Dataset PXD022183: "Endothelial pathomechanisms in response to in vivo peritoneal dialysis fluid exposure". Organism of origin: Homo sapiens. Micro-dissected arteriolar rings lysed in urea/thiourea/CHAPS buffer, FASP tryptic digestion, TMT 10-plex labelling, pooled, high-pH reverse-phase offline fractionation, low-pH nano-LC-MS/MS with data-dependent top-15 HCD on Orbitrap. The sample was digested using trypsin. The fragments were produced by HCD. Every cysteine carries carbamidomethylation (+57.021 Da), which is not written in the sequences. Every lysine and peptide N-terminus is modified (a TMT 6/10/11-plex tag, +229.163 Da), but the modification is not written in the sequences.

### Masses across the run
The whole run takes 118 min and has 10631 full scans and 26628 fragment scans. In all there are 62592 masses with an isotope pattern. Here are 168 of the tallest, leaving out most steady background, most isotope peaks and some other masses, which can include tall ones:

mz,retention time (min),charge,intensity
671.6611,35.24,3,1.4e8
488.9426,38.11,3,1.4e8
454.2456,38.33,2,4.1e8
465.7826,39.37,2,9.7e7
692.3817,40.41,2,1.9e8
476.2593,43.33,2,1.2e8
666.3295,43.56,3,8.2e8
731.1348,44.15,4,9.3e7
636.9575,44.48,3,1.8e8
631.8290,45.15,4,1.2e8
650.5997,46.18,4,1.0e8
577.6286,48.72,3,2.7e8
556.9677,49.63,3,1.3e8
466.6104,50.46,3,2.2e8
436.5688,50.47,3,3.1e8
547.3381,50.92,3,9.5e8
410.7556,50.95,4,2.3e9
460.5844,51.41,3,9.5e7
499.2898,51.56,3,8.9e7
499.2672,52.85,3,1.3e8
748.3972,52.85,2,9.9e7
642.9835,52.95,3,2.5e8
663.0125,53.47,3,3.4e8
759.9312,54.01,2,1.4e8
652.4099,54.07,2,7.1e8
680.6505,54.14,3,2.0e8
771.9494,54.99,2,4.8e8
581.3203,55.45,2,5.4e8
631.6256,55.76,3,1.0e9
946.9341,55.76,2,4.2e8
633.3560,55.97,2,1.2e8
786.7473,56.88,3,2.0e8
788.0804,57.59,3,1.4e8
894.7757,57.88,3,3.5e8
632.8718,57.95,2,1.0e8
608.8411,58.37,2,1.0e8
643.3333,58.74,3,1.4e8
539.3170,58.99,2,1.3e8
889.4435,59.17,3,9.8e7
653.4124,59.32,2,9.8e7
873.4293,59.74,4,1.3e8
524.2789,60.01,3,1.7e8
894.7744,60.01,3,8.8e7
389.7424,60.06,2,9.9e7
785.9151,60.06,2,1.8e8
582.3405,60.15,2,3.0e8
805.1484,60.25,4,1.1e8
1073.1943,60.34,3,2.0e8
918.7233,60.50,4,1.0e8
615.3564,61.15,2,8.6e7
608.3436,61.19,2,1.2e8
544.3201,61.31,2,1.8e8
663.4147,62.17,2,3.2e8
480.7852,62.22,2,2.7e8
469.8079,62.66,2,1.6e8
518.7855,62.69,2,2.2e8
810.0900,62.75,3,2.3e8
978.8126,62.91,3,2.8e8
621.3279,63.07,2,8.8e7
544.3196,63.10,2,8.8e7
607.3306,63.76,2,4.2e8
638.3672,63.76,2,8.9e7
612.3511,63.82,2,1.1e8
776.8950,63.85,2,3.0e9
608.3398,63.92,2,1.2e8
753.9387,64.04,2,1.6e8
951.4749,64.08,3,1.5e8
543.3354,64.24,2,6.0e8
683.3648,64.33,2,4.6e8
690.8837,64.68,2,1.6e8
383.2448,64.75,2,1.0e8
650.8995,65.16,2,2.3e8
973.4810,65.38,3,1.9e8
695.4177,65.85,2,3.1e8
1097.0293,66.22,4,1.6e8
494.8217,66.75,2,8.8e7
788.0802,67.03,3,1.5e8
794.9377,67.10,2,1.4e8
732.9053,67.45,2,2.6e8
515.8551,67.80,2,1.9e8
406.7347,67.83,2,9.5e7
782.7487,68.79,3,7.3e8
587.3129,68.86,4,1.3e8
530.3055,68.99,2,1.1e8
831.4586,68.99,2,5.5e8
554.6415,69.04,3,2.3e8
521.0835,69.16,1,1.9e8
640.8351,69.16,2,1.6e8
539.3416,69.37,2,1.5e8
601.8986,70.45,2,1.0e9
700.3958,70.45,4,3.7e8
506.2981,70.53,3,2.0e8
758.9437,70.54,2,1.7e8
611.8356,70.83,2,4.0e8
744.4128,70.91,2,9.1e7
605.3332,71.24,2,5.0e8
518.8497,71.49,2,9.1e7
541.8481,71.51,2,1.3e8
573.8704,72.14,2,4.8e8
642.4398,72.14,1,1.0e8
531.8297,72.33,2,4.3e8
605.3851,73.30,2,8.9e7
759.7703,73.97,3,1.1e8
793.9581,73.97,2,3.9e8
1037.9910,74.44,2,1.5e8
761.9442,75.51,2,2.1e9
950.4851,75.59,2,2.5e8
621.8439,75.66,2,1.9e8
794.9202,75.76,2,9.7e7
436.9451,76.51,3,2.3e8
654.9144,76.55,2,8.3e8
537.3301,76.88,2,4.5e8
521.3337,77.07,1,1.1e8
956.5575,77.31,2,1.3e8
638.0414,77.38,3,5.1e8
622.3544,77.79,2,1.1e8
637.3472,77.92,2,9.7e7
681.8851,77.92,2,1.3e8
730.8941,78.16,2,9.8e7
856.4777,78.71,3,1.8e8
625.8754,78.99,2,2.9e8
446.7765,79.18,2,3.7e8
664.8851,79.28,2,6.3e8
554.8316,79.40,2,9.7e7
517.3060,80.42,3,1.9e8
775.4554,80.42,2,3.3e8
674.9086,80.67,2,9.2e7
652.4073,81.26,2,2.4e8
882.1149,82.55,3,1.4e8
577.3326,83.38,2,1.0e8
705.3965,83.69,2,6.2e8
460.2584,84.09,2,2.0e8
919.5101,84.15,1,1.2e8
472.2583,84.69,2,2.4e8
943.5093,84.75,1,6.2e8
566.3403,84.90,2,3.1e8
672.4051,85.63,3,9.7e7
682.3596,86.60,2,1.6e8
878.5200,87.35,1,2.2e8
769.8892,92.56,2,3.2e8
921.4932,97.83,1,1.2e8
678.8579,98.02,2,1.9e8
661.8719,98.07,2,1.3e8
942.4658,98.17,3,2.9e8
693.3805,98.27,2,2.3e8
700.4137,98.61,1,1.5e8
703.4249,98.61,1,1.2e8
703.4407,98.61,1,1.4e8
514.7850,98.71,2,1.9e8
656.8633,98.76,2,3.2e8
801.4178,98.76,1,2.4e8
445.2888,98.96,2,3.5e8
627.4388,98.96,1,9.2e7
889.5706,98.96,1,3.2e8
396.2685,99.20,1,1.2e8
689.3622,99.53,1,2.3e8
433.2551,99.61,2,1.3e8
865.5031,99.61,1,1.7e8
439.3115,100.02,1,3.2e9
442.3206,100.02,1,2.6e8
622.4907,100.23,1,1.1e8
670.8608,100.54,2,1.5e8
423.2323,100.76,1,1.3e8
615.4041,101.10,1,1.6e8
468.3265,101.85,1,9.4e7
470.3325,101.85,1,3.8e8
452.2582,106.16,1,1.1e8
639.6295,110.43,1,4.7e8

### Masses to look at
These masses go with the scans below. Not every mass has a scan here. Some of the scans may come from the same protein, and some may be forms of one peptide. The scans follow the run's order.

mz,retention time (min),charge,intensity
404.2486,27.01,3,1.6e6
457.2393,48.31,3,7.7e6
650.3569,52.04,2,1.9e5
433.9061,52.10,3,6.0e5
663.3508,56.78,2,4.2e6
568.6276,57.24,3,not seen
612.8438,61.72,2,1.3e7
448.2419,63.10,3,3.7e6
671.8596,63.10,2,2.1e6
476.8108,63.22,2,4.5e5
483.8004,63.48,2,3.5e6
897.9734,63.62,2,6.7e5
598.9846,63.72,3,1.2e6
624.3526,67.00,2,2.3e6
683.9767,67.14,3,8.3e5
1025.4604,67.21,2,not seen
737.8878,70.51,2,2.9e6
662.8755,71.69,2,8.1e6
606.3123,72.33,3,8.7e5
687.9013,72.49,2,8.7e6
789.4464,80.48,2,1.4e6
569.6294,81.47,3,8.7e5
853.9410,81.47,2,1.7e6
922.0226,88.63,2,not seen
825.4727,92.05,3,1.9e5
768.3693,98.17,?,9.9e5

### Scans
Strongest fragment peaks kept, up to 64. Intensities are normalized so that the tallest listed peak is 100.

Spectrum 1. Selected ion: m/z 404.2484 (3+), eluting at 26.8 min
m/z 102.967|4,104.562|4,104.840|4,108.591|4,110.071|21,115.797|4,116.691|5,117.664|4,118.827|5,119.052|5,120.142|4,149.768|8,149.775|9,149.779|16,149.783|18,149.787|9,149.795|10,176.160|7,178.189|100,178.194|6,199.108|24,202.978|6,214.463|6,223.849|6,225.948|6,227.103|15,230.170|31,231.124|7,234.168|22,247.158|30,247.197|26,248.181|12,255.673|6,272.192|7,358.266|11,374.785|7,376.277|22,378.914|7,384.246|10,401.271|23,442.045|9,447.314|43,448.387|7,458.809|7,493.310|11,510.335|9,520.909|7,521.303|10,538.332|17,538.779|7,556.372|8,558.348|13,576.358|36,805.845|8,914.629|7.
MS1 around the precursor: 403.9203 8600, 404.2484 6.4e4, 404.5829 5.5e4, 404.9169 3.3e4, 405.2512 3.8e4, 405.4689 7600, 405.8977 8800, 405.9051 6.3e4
Call: no reliable match

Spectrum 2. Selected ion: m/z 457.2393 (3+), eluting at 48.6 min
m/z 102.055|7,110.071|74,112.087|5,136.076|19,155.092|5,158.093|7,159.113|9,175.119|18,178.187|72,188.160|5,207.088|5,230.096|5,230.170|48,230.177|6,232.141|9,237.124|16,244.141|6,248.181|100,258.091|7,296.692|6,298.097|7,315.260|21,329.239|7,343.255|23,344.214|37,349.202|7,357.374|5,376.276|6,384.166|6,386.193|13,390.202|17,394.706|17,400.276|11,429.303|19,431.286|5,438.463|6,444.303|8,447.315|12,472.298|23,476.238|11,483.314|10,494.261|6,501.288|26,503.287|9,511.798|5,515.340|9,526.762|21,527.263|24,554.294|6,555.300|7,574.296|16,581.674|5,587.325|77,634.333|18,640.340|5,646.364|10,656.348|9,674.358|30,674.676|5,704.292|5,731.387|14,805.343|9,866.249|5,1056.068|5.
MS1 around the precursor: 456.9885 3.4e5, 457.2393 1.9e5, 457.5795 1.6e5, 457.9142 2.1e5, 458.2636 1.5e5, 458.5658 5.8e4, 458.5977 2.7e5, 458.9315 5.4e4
Call: none found

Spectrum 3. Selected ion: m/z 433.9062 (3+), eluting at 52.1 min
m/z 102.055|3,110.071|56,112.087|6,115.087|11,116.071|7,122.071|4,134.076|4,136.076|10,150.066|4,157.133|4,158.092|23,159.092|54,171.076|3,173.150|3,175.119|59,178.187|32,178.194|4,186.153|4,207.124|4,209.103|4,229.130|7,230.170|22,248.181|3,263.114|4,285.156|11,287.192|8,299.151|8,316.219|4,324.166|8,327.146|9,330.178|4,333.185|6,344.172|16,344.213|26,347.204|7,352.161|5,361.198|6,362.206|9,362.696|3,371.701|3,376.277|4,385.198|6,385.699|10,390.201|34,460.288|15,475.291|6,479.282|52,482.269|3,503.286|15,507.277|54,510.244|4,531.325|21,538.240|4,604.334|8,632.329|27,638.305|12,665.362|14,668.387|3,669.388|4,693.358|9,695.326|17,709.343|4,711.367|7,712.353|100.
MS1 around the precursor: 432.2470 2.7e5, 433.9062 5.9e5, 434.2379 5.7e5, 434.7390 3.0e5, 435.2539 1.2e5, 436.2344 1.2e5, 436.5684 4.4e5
Call: CLEHALTAR, firm
Ions assigned: 175.12 y1+, 347.20 y3+, 460.29 y4+, 531.33 y5+, 668.39 y6+, 390.20 b1+, 503.29 b2+, 632.33 b3+, 385.20 b4++, 158.09 y1-NH3+, 229.13 y2-NH3+, 330.18 y3-NH3+, 362.21 a1+, 475.29 a2+, 604.33 a3+, 102.06 E immonium, 110.07 H immonium, 112.09 R-NH3 immonium, 230.17 tag ion

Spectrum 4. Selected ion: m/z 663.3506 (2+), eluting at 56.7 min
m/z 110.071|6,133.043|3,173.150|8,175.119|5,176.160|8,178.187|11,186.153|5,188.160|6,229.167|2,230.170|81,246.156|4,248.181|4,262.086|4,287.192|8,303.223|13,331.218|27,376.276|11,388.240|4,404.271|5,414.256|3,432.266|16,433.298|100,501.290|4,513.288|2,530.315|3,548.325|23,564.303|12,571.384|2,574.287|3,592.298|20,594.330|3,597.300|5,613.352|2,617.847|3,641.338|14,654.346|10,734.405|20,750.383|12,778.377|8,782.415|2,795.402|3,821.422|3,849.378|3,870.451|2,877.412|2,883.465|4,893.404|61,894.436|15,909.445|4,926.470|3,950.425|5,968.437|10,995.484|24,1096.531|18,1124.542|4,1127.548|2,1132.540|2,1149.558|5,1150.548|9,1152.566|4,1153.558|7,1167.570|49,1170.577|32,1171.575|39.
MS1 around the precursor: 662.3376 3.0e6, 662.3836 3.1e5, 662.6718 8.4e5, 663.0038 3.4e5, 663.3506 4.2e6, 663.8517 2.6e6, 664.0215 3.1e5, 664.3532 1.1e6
Call: TTCWDGK, firm
Ions assigned: 376.28 y1+, 433.30 y2+, 548.33 y3+, 734.41 y4+, 894.44 y5+, 995.48 y6+, 331.22 b1+, 432.27 b2+, 592.30 b3+, 778.38 b4+, 893.40 b5+, 950.43 b6+, 530.32 y3-H2O+, 877.41 y5-NH3+, 414.26 b2-H2O+, 574.29 b3-H2O+, 303.22 a1+, 404.27 a2+, 564.30 a3+, 750.38 a4+, 654.35 p-H2O++, 262.09 int(TC), 133.04 C(cam) immonium, 230.17 tag ion

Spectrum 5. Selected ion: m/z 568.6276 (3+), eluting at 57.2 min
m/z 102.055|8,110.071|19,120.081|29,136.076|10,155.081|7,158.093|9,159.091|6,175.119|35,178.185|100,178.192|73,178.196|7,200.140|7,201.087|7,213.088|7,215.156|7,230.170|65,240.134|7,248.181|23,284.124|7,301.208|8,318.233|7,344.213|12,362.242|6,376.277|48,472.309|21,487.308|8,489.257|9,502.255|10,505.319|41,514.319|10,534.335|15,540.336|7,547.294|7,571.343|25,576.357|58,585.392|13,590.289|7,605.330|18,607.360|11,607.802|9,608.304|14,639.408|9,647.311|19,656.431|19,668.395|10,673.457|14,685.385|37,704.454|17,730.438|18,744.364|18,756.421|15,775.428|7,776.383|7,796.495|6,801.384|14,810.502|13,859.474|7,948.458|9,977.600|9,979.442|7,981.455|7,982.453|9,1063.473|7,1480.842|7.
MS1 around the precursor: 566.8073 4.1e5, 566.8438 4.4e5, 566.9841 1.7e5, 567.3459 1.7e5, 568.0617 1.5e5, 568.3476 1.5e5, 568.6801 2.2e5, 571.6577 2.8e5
Call: NINNAFGPGTANER, firm
Ions assigned: 175.12 y1+, 590.29 y5+, 647.31 y6+, 744.36 y7+, 801.38 y8+, 948.46 y9+, 344.21 b1+, 571.34 b3+, 685.39 b4+, 756.42 b5+, 158.09 y1-NH3+, 102.06 E immonium, 120.08 F immonium, 230.17 tag ion

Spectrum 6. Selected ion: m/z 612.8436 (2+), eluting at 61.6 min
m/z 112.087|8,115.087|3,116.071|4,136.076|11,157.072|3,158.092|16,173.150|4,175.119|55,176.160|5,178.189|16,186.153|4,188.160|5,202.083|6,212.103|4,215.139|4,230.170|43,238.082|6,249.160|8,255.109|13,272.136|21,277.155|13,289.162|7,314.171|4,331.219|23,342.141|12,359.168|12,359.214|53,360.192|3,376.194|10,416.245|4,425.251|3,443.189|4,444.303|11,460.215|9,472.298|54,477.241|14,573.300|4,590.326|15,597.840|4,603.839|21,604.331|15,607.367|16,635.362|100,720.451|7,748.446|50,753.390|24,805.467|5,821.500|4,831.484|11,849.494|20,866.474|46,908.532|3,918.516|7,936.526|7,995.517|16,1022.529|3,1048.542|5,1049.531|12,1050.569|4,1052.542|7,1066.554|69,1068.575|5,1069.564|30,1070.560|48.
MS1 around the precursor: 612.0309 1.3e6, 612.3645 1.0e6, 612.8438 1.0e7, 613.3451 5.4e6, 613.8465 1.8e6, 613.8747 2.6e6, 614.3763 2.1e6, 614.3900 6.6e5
Call: ELYLTSNR, firm
Ions assigned: 175.12 y1+, 289.16 y2+, 376.19 y3+, 477.24 y4+, 590.33 y5+, 753.39 y6+, 866.47 y7+, 359.21 b1+, 472.30 b2+, 635.36 b3+, 748.45 b4+, 849.49 b5+, 936.53 b6+, 1050.57 b7+, 158.09 y1-NH3+, 272.14 y2-NH3+, 359.17 y3-NH3+, 460.22 y4-NH3+, 573.30 y5-NH3+, 831.48 b5-H2O+, 918.52 b6-H2O+, 331.22 a1+, 444.30 a2+, 607.37 a3+, 720.45 a4+, 821.50 a5+, 908.53 a6+, 603.84 p-H2O++, 604.33 p-NH3++, 202.08 int(SN), 215.14 int(LT), 249.16 int(LY-CO), 277.16 int(LY), 112.09 R-NH3 immonium, 136.08 Y immonium, 230.17 tag ion

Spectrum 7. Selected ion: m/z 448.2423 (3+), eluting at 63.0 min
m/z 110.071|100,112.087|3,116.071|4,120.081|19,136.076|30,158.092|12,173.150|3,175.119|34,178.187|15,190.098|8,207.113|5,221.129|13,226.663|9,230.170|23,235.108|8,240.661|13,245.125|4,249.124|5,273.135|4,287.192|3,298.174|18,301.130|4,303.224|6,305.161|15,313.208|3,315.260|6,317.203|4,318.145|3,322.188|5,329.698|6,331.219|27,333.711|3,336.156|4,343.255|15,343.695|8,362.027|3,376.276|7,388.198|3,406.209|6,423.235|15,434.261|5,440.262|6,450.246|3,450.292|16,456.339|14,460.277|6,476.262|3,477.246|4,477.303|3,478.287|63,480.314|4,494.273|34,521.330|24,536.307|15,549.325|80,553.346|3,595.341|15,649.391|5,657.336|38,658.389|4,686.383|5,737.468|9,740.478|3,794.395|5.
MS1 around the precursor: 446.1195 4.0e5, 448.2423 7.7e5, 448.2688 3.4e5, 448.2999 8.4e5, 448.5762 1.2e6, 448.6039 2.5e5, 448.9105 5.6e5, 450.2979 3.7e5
Call: TFAHYATFR, firm
Ions assigned: 175.12 y1+, 322.19 y2+, 423.24 y3+, 494.27 y4+, 657.34 y5+, 794.40 y6+, 331.22 b1+, 478.29 b2+, 549.33 b3+, 686.38 b4+, 343.70 b4++, 158.09 y1-NH3+, 305.16 y2-NH3+, 406.21 y3-NH3+, 476.26 y4-H2O+, 477.25 y4-NH3+, 460.28 b2-H2O+, 303.22 a1+, 450.29 a2+, 521.33 a3+, 658.39 a4+, 207.11 int(YA-CO), 221.13 int(TF-CO), 235.11 int(YA), 249.12 int(TF), 273.14 int(HY-CO), 301.13 int(HY), 318.15 int(YAT-H2O), 336.16 int(YAT), 110.07 H immonium, 112.09 R-NH3 immonium, 120.08 F immonium, 136.08 Y immonium, 230.17 tag ion

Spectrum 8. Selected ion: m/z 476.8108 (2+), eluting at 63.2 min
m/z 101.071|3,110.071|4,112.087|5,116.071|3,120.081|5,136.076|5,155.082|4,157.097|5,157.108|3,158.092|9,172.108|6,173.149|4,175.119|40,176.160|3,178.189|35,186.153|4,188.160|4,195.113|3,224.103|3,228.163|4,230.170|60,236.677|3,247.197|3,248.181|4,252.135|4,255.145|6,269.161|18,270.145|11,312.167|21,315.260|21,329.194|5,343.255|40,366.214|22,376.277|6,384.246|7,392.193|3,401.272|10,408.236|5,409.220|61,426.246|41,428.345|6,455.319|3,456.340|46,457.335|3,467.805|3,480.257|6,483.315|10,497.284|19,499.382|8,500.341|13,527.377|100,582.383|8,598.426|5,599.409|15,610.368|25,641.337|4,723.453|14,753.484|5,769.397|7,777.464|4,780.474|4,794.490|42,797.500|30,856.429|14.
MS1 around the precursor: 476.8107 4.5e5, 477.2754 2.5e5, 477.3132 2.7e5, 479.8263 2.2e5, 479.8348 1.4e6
Call: LLAPPGR, good
Ions assigned: 175.12 y1+, 329.19 y3+, 426.25 y4+, 497.28 y5+, 610.37 y6+, 343.26 b1+, 456.34 b2+, 527.38 b3+, 157.11 y1-H2O+, 158.09 y1-NH3+, 312.17 y3-NH3+, 408.24 y4-H2O+, 409.22 y4-NH3+, 480.26 y5-NH3+, 315.26 a1+, 428.35 a2+, 499.38 a3+, 467.81 p-H2O++, 155.08 int(PG), 195.11 int(PP), 252.14 int(PPG), 112.09 R-NH3 immonium, 230.17 tag ion

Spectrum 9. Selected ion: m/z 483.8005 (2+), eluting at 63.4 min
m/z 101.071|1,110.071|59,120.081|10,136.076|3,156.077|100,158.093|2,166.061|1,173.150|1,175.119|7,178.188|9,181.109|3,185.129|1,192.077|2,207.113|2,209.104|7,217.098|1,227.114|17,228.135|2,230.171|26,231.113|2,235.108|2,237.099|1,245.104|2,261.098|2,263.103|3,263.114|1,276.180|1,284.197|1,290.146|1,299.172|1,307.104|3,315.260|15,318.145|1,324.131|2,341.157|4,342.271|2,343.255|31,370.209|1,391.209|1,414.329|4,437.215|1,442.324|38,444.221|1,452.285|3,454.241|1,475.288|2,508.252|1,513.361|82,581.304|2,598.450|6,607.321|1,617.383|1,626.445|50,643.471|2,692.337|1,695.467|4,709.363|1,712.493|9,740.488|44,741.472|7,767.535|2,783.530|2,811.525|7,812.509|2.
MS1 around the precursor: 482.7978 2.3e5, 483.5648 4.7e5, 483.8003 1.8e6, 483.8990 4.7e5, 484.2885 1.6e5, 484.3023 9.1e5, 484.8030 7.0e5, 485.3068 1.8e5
Call: IVALNAH, firm
Ions assigned: 156.08 y1+, 227.11 y2+, 341.16 y3+, 454.24 y4+, 343.26 b1+, 442.32 b2+, 513.36 b3+, 626.45 b4+, 740.49 b5+, 811.53 b6+, 209.10 y2-H2O+, 324.13 y3-NH3+, 437.22 y4-NH3+, 508.25 y5-NH3+, 607.32 y6-NH3+, 315.26 a1+, 414.33 a2+, 598.45 a4+, 712.49 a5+, 783.53 a6+, 475.29 p-NH3++, 185.13 int(AL), 228.14 int(LN), 284.20 int(VAL), 299.17 int(ALN), 370.21 int(ALNA), 110.07 H immonium, 230.17 tag ion

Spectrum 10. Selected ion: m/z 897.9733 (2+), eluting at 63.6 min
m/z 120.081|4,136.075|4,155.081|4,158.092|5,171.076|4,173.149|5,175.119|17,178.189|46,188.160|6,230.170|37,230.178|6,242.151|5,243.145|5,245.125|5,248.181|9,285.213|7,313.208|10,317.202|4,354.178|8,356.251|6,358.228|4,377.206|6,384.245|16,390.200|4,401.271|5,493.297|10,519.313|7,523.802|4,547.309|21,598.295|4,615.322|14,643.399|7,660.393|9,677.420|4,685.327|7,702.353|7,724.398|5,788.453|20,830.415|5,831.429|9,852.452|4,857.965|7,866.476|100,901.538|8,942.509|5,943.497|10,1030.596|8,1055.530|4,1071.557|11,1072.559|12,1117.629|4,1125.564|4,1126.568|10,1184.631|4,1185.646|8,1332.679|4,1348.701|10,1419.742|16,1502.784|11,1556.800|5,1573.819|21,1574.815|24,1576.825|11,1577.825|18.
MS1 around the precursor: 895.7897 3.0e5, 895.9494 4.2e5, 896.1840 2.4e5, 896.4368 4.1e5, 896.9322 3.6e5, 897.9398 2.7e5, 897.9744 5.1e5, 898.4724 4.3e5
Call: M(+15.99)AYLQIQSPAGQSR, firm
Ions assigned: 175.12 y1+, 615.32 y6+, 702.35 y7+, 830.42 y8+, 943.50 y9+, 1071.56 y10+, 1184.63 y11+, 377.21 b1+, 724.40 b4+, 852.45 b5+, 1348.70 b10+, 158.09 y1-NH3+, 245.13 y2-NH3+, 598.30 y6-NH3+, 685.33 y7-NH3+, 384.25 b2-CH4SO+, 547.31 b3-CH4SO+, 660.39 b4-CH4SO+, 788.45 b5-CH4SO+, 901.54 b6-CH4SO+, 136.08 Y immonium, 230.17 tag ion, 1072.56 y10+ isotope

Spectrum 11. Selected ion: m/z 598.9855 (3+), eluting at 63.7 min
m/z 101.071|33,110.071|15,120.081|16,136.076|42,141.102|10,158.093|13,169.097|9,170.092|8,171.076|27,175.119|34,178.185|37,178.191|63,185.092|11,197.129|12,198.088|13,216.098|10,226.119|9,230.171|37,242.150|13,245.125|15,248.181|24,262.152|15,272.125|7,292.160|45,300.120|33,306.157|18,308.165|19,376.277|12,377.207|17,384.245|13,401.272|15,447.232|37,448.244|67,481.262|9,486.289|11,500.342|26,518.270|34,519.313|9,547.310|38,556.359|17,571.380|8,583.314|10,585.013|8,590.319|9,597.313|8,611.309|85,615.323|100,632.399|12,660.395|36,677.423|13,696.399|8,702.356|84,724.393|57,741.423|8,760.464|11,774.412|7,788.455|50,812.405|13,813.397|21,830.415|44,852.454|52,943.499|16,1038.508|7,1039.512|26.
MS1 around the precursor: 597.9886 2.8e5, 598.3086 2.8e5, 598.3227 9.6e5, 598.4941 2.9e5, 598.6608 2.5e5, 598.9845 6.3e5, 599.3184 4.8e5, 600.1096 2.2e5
The same neutral mass as scan 10, at another charge and at about the same time. Recurring here: that scan's b1+, b4+, b5+, y1+, y6+, y7+, y8+ and y9+.
Call: M(+15.99)AYLQIQSPAGQSR, firm
Ions assigned: 175.12 y1+, 262.15 y2+, 447.23 y4+, 518.27 y5+, 615.32 y6+, 308.17 y6++, 702.36 y7+, 830.42 y8+, 943.50 y9+, 377.21 b1+, 448.24 b2+, 611.31 b3+, 724.39 b4+, 852.45 b5+, 158.09 y1-NH3+, 245.13 y2-NH3+, 597.31 y6-H2O+, 812.41 y8-H2O+, 384.25 b2-CH4SO+, 547.31 b3-CH4SO+, 660.40 b4-CH4SO+, 788.46 b5-CH4SO+, 583.31 a3+, 696.40 a4+, 141.10 int(PA-CO), 169.10 int(PA), 185.09 int(SP), 198.09 int(QS-H2O), 216.10 int(QS), 226.12 int(PAG), 242.15 int(LQ), 101.07 Q immonium, 136.08 Y immonium, 230.17 tag ion

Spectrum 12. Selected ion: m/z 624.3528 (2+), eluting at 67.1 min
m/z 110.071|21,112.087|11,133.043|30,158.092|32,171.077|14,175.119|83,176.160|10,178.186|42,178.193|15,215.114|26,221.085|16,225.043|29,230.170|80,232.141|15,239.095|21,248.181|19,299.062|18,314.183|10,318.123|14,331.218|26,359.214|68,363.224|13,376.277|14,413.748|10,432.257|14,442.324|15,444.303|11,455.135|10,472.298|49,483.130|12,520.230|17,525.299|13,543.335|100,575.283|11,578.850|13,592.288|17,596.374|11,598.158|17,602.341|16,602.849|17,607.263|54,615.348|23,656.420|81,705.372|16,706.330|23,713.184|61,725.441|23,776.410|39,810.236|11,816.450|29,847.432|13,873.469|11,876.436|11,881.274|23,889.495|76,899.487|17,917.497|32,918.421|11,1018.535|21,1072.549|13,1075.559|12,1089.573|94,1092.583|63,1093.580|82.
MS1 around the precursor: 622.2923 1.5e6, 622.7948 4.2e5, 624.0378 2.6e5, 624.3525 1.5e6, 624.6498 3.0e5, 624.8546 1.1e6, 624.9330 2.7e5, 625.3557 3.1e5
Call: ELAICTVGR, firm
Ions assigned: 175.12 y1+, 232.14 y2+, 432.26 y4+, 592.29 y5+, 705.37 y6+, 776.41 y7+, 889.50 y8+, 359.21 b1+, 472.30 b2+, 543.34 b3+, 656.42 b4+, 816.45 b5+, 917.50 b6+, 158.09 y1-NH3+, 215.11 y2-NH3+, 314.18 y3-NH3+, 899.49 b6-H2O+, 331.22 a1+, 444.30 a2+, 615.35 p-H2O++, 112.09 R-NH3 immonium, 133.04 C(cam) immonium, 230.17 tag ion

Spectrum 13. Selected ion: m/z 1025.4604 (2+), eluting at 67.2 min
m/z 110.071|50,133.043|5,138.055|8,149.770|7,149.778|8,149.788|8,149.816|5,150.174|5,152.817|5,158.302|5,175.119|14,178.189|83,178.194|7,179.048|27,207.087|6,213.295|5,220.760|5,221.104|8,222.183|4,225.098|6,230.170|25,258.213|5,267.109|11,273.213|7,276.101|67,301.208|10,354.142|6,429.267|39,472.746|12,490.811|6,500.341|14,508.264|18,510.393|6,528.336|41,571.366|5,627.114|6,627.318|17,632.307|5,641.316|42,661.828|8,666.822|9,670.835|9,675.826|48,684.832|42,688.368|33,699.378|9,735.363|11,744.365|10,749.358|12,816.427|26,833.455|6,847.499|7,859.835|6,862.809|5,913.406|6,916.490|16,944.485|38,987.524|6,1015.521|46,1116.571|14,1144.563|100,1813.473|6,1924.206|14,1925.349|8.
Call: AQVCQQAEHSFAGMPC, firm
Ions assigned: 179.05 y1+, 276.10 y2+, 301.21 b1+, 429.27 b2+, 528.34 b3+, 688.37 b4+, 816.43 b5+, 944.49 b6+, 1015.52 b7+, 1144.56 b8+, 641.32 b9++, 684.83 b10++, 632.31 b9-H2O++, 675.83 b10-H2O++, 749.36 b11-H2O++, 273.21 a1+, 500.34 a3+, 916.49 a6+, 987.52 a7+, 1116.57 a8+, 207.09 int(HS-H2O), 225.10 int(HS), 267.11 int(EH), 354.14 int(EHS), 110.07 H immonium, 133.04 C(cam) immonium, 230.17 tag ion

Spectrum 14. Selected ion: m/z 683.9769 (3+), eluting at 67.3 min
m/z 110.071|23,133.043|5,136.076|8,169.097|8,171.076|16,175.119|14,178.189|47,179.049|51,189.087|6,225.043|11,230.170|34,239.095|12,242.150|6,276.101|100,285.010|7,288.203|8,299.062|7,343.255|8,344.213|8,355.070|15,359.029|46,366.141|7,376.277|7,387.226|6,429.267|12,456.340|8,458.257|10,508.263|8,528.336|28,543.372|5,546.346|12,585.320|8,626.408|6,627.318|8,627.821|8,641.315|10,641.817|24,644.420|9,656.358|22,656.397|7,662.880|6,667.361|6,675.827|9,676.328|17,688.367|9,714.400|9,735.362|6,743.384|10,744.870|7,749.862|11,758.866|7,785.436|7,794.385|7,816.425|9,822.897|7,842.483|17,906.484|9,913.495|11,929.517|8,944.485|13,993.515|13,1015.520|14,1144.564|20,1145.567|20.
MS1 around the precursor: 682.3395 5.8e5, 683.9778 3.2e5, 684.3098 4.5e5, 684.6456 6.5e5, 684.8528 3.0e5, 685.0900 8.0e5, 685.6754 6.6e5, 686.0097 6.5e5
The same neutral mass as scan 13, at another charge and at about the same time. The peaks in common include scan 13's b4+, b5+, b6+, b7+, b8+, b9++, y1+ and y2+.
Call: AQVCQQAEHSFAGMPC, firm
Ions assigned: 179.05 y1+, 276.10 y2+, 429.27 b2+, 528.34 b3+, 688.37 b4+, 816.43 b5+, 944.49 b6+, 1015.52 b7+, 1144.56 b8+, 641.32 b9++, 675.83 b10-H2O++, 110.07 H immonium, 133.04 C(cam) immonium, 230.17 tag ion, 1145.57 b8+ isotope

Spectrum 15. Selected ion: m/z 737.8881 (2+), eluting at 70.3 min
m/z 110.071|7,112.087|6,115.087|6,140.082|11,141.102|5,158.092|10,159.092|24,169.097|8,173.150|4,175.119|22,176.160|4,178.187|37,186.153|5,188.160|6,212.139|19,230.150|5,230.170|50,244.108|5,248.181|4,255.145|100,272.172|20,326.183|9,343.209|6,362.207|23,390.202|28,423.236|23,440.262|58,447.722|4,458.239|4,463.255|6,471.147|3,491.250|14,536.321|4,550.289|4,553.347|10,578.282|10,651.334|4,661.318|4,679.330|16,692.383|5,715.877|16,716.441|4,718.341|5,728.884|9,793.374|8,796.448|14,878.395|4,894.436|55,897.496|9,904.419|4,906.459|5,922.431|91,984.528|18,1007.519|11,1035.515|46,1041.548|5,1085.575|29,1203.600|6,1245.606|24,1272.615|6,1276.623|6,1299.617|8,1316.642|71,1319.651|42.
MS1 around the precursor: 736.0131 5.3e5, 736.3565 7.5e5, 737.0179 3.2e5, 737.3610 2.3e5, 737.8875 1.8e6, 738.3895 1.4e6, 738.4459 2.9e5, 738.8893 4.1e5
Call: CTSTGWIPAPR, firm
Ions assigned: 175.12 y1+, 272.17 y2+, 343.21 y3+, 440.26 y4+, 553.35 y5+, 796.45 y7+, 897.50 y8+, 984.53 y9+, 1085.58 y10+, 390.20 b1+, 491.25 b2+, 578.28 b3+, 679.33 b4+, 922.43 b6+, 1035.52 b7+, 1203.60 b9+, 158.09 y1-NH3+, 255.15 y2-NH3+, 326.18 y3-NH3+, 423.24 y4-NH3+, 536.32 y5-NH3+, 661.32 b4-H2O+, 718.34 b5-H2O+, 904.42 b6-H2O+, 362.21 a1+, 463.26 a2+, 550.29 a3+, 651.33 a4+, 894.44 a6+, 1007.52 a7+, 728.88 p-H2O++, 141.10 int(PA-CO), 169.10 int(PA), 244.11 int(GW), 458.24 int(TGWI), 112.09 R-NH3 immonium, 159.09 W immonium, 230.17 tag ion

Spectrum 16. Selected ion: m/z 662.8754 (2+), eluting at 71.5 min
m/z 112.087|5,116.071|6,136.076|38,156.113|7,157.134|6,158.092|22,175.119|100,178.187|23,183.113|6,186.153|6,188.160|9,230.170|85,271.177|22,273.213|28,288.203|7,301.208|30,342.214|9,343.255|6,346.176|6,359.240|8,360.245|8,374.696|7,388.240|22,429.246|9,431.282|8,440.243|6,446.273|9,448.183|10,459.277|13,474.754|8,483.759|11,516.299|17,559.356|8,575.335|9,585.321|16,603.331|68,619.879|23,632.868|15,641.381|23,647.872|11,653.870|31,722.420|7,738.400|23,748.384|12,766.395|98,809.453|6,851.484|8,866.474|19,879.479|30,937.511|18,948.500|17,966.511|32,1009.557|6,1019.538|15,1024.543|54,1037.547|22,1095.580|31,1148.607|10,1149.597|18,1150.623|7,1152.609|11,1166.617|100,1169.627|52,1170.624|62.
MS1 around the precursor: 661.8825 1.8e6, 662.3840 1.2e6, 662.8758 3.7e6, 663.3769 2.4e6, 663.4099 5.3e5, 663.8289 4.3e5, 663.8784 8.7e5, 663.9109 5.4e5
Call: ASAGSYISALR, firm
Ions assigned: 175.12 y1+, 288.20 y2+, 359.24 y3+, 446.27 y4+, 559.36 y5+, 722.42 y6+, 809.45 y7+, 866.47 y8+, 937.51 y9+, 1024.54 y10+, 301.21 b1+, 388.24 b2+, 459.28 b3+, 516.30 b4+, 603.33 b5+, 766.40 b6+, 879.48 b7+, 966.51 b8+, 1037.55 b9+, 1150.62 b10+, 158.09 y1-NH3+, 271.18 y2-NH3+, 342.21 y3-NH3+, 429.25 y4-NH3+, 585.32 b5-H2O+, 748.38 b6-H2O+, 948.50 b8-H2O+, 1019.54 b9-H2O+, 273.21 a1+, 360.25 a2+, 431.28 a3+, 575.34 a5+, 738.40 a6+, 851.48 a7+, 1009.56 a9+, 653.87 p-H2O++, 112.09 R-NH3 immonium, 136.08 Y immonium, 230.17 tag ion

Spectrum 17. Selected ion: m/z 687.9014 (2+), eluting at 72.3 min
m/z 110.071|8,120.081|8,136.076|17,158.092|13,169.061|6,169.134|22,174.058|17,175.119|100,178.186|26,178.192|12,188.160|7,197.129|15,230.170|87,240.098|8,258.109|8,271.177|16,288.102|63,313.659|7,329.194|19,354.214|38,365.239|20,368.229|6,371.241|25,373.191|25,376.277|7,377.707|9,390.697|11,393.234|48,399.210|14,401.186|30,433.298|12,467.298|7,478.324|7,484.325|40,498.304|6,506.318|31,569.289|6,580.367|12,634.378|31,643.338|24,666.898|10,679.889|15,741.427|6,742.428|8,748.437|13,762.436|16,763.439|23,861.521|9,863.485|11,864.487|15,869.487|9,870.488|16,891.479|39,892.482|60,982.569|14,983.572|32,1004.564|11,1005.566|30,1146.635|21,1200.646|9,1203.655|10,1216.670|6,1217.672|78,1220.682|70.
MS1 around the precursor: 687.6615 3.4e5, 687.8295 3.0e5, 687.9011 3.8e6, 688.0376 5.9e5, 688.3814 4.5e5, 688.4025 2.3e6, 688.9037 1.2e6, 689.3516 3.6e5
Call: YLQQELPVR, firm
Ions assigned: 175.12 y1+, 371.24 y3+, 484.33 y4+, 741.43 y6+, 869.49 y7+, 982.57 y8+, 393.23 b1+, 506.32 b2+, 634.38 b3+, 762.44 b4+, 891.48 b5+, 1004.56 b6+, 158.09 y1-NH3+, 354.21 y3-NH3+, 467.30 y4-NH3+, 365.24 a1+, 478.32 a2+, 863.49 a5+, 136.08 Y immonium, 230.17 tag ion

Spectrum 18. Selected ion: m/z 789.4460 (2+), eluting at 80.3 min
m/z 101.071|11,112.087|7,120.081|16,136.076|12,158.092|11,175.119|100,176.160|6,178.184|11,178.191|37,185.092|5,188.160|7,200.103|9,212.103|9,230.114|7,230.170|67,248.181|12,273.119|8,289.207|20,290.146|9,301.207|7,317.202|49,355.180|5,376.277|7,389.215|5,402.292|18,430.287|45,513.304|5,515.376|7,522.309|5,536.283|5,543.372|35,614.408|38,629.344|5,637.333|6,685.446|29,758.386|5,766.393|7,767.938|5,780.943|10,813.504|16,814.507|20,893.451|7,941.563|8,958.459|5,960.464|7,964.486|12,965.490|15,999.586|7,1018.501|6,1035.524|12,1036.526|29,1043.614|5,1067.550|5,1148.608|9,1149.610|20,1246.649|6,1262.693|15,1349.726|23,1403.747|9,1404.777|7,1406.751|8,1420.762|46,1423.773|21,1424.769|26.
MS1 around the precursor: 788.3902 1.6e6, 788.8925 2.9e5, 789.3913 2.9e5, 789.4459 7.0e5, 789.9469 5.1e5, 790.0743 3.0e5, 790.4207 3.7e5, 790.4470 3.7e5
Call: SLLAAQQTFVDR, firm
Ions assigned: 175.12 y1+, 290.15 y2+, 389.22 y3+, 536.28 y4+, 637.33 y5+, 893.45 y7+, 964.49 y8+, 1035.52 y9+, 1148.61 y10+, 317.20 b1+, 430.29 b2+, 543.37 b3+, 614.41 b4+, 685.45 b5+, 813.50 b6+, 941.56 b7+, 158.09 y1-NH3+, 273.12 y2-NH3+, 1018.50 y9-NH3+, 289.21 a1+, 402.29 a2+, 515.38 a3+, 200.10 int(AQ), 212.10 int(QT-H2O), 230.11 int(QT), 101.07 Q immonium, 112.09 R-NH3 immonium, 120.08 F immonium, 230.17 tag ion

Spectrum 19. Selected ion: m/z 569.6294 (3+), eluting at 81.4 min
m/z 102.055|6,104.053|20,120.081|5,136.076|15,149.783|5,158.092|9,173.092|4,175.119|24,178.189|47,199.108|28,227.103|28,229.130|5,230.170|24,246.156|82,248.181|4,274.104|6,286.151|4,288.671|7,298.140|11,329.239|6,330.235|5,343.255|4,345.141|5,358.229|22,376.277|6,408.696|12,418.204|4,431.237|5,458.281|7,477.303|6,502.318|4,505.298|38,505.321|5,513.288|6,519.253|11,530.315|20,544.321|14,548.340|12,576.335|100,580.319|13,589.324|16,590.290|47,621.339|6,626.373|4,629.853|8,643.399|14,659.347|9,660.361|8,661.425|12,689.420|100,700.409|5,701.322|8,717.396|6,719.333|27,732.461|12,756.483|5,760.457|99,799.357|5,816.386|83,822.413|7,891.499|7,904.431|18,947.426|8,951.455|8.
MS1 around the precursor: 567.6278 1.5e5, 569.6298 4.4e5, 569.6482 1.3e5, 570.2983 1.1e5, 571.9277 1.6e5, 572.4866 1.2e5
Call: QFALAMPEATGDAR, firm
Ions assigned: 175.12 y1+, 246.16 y2+, 418.20 y4+, 519.25 y5+, 590.29 y6+, 719.33 y7+, 816.39 y8+, 408.70 y8++, 947.43 y9+, 358.23 b1+, 505.30 b2+, 576.34 b3+, 689.42 b4+, 760.46 b5+, 891.50 b6+, 158.09 y1-NH3+, 229.13 y2-NH3+, 701.32 y7-H2O+, 799.36 y8-NH3+, 330.24 a1+, 477.30 a2+, 548.34 a3+, 661.43 a4+, 732.46 a5+, 173.09 int(AT), 199.11 int(PE-CO), 227.10 int(PE), 274.10 int(TGD), 298.14 int(PEA), 345.14 int(ATGD), 102.06 E immonium, 104.05 M immonium, 120.08 F immonium, 230.17 tag ion

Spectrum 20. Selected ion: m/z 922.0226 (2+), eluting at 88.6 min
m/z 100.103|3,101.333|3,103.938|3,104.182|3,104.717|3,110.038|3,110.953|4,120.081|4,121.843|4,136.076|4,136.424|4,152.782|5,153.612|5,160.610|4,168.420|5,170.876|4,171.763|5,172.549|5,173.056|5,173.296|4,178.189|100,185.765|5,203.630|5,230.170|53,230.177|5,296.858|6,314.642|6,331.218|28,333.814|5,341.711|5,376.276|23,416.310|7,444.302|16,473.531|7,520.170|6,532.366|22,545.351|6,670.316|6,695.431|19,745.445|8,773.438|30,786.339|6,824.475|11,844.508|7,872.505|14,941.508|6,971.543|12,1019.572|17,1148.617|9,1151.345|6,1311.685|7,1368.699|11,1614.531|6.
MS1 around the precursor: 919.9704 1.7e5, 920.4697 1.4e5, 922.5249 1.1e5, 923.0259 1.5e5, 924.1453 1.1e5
Call: TLTGGNVFEYGVK, firm
Ions assigned: 376.28 y1+, 532.37 y3+, 695.43 y4+, 824.48 y5+, 971.54 y6+, 331.22 b1+, 444.30 b2+, 545.35 b3+, 773.44 b6+, 872.51 b7+, 1019.57 b8+, 1148.62 b9+, 1311.69 b10+, 1368.70 b11+, 416.31 a2+, 745.45 a6+, 844.51 a7+, 120.08 F immonium, 136.08 Y immonium, 230.17 tag ion

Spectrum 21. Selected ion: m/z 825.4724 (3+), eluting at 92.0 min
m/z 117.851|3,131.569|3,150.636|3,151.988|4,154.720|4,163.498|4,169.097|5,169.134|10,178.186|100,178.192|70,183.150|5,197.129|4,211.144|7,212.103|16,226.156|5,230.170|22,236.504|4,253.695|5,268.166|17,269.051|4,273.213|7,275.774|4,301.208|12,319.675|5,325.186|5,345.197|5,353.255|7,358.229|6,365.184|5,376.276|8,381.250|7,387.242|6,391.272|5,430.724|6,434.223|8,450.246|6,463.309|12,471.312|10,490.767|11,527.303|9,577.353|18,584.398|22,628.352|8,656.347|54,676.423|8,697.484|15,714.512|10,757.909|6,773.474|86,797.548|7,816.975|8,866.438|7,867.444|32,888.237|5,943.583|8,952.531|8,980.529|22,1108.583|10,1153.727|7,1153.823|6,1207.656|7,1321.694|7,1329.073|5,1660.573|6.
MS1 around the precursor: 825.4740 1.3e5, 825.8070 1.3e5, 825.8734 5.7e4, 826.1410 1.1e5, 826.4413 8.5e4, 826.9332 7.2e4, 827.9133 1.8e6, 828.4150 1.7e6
Call: APEEPNIQVNPLGIPVNSK, firm
Ions assigned: 376.28 y1+, 463.31 y2+, 577.35 y3+, 676.42 y4+, 773.47 y5+, 387.24 y5++, 943.58 y7+, 1153.73 y9+, 301.21 b1+, 527.30 b3+, 656.35 b4+, 867.44 b6+, 980.53 b7+, 1108.58 b8+, 1207.66 b9+, 1321.69 b10+, 273.21 a1+, 628.35 a4+, 952.53 a7+, 268.17 int(PLG), 325.19 int(PNI), 381.25 int(PLGI), 230.17 tag ion

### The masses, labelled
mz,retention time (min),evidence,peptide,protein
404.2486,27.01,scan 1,not assigned,-
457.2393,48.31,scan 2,not assigned,-
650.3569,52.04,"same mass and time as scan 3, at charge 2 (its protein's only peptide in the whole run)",CLEHALTAR,RDH5 (rests on one peptide)
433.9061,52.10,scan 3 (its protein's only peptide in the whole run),CLEHALTAR,RDH5 (rests on one peptide)
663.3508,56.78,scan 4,TTCWDGK,CFH (or a close relative)
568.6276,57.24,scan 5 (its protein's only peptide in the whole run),NINNAFGPGTANER,SETMAR (rests on one peptide)
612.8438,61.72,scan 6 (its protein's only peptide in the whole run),ELYLTSNR,PODN (rests on one peptide)
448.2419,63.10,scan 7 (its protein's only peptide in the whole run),TFAHYATFR,FCN3 (rests on one peptide)
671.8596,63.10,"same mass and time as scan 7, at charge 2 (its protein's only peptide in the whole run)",TFAHYATFR,FCN3 (rests on one peptide)
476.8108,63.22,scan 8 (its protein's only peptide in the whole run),LLAPPGR,KLF2 (or a close relative) (rests on one peptide)
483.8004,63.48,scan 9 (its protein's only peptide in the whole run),IVALNAH,FBL (or a close relative) (rests on one peptide)
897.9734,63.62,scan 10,M(+15.99)AYLQIQSPAGQSR,CTSG
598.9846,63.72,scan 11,M(+15.99)AYLQIQSPAGQSR,CTSG
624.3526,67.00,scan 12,ELAICTVGR,MTOR
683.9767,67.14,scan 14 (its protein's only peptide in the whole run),AQVCQQAEHSFAGMPC,GALK1 (rests on one peptide)
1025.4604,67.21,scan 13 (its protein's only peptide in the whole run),AQVCQQAEHSFAGMPC,GALK1 (rests on one peptide)
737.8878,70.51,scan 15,CTSTGWIPAPR,CFH
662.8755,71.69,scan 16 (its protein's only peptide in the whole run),ASAGSYISALR,PSMB8 (rests on one peptide)
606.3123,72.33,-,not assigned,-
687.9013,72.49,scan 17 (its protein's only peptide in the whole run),YLQQELPVR,BCKDK (rests on one peptide)
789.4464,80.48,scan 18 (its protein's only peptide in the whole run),SLLAAQQTFVDR,PIK3C3 (rests on one peptide)
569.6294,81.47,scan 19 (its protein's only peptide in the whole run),QFALAMPEATGDAR,CARS2 (rests on one peptide)
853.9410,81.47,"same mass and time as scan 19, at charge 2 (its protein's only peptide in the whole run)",QFALAMPEATGDAR,CARS2 (rests on one peptide)
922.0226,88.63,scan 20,TLTGGNVFEYGVK,CFH
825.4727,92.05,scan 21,APEEPNIQVNPLGIPVNSK,MCAM
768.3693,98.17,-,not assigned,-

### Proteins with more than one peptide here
- Scans 4, 15 and 20: 3 peptides of Complement factor H (CFH, P08603). These scans cover residues 97-109, 309-319 and 1216-1222 of its 1231 residues. 1 of the peptides could also come from a close relative.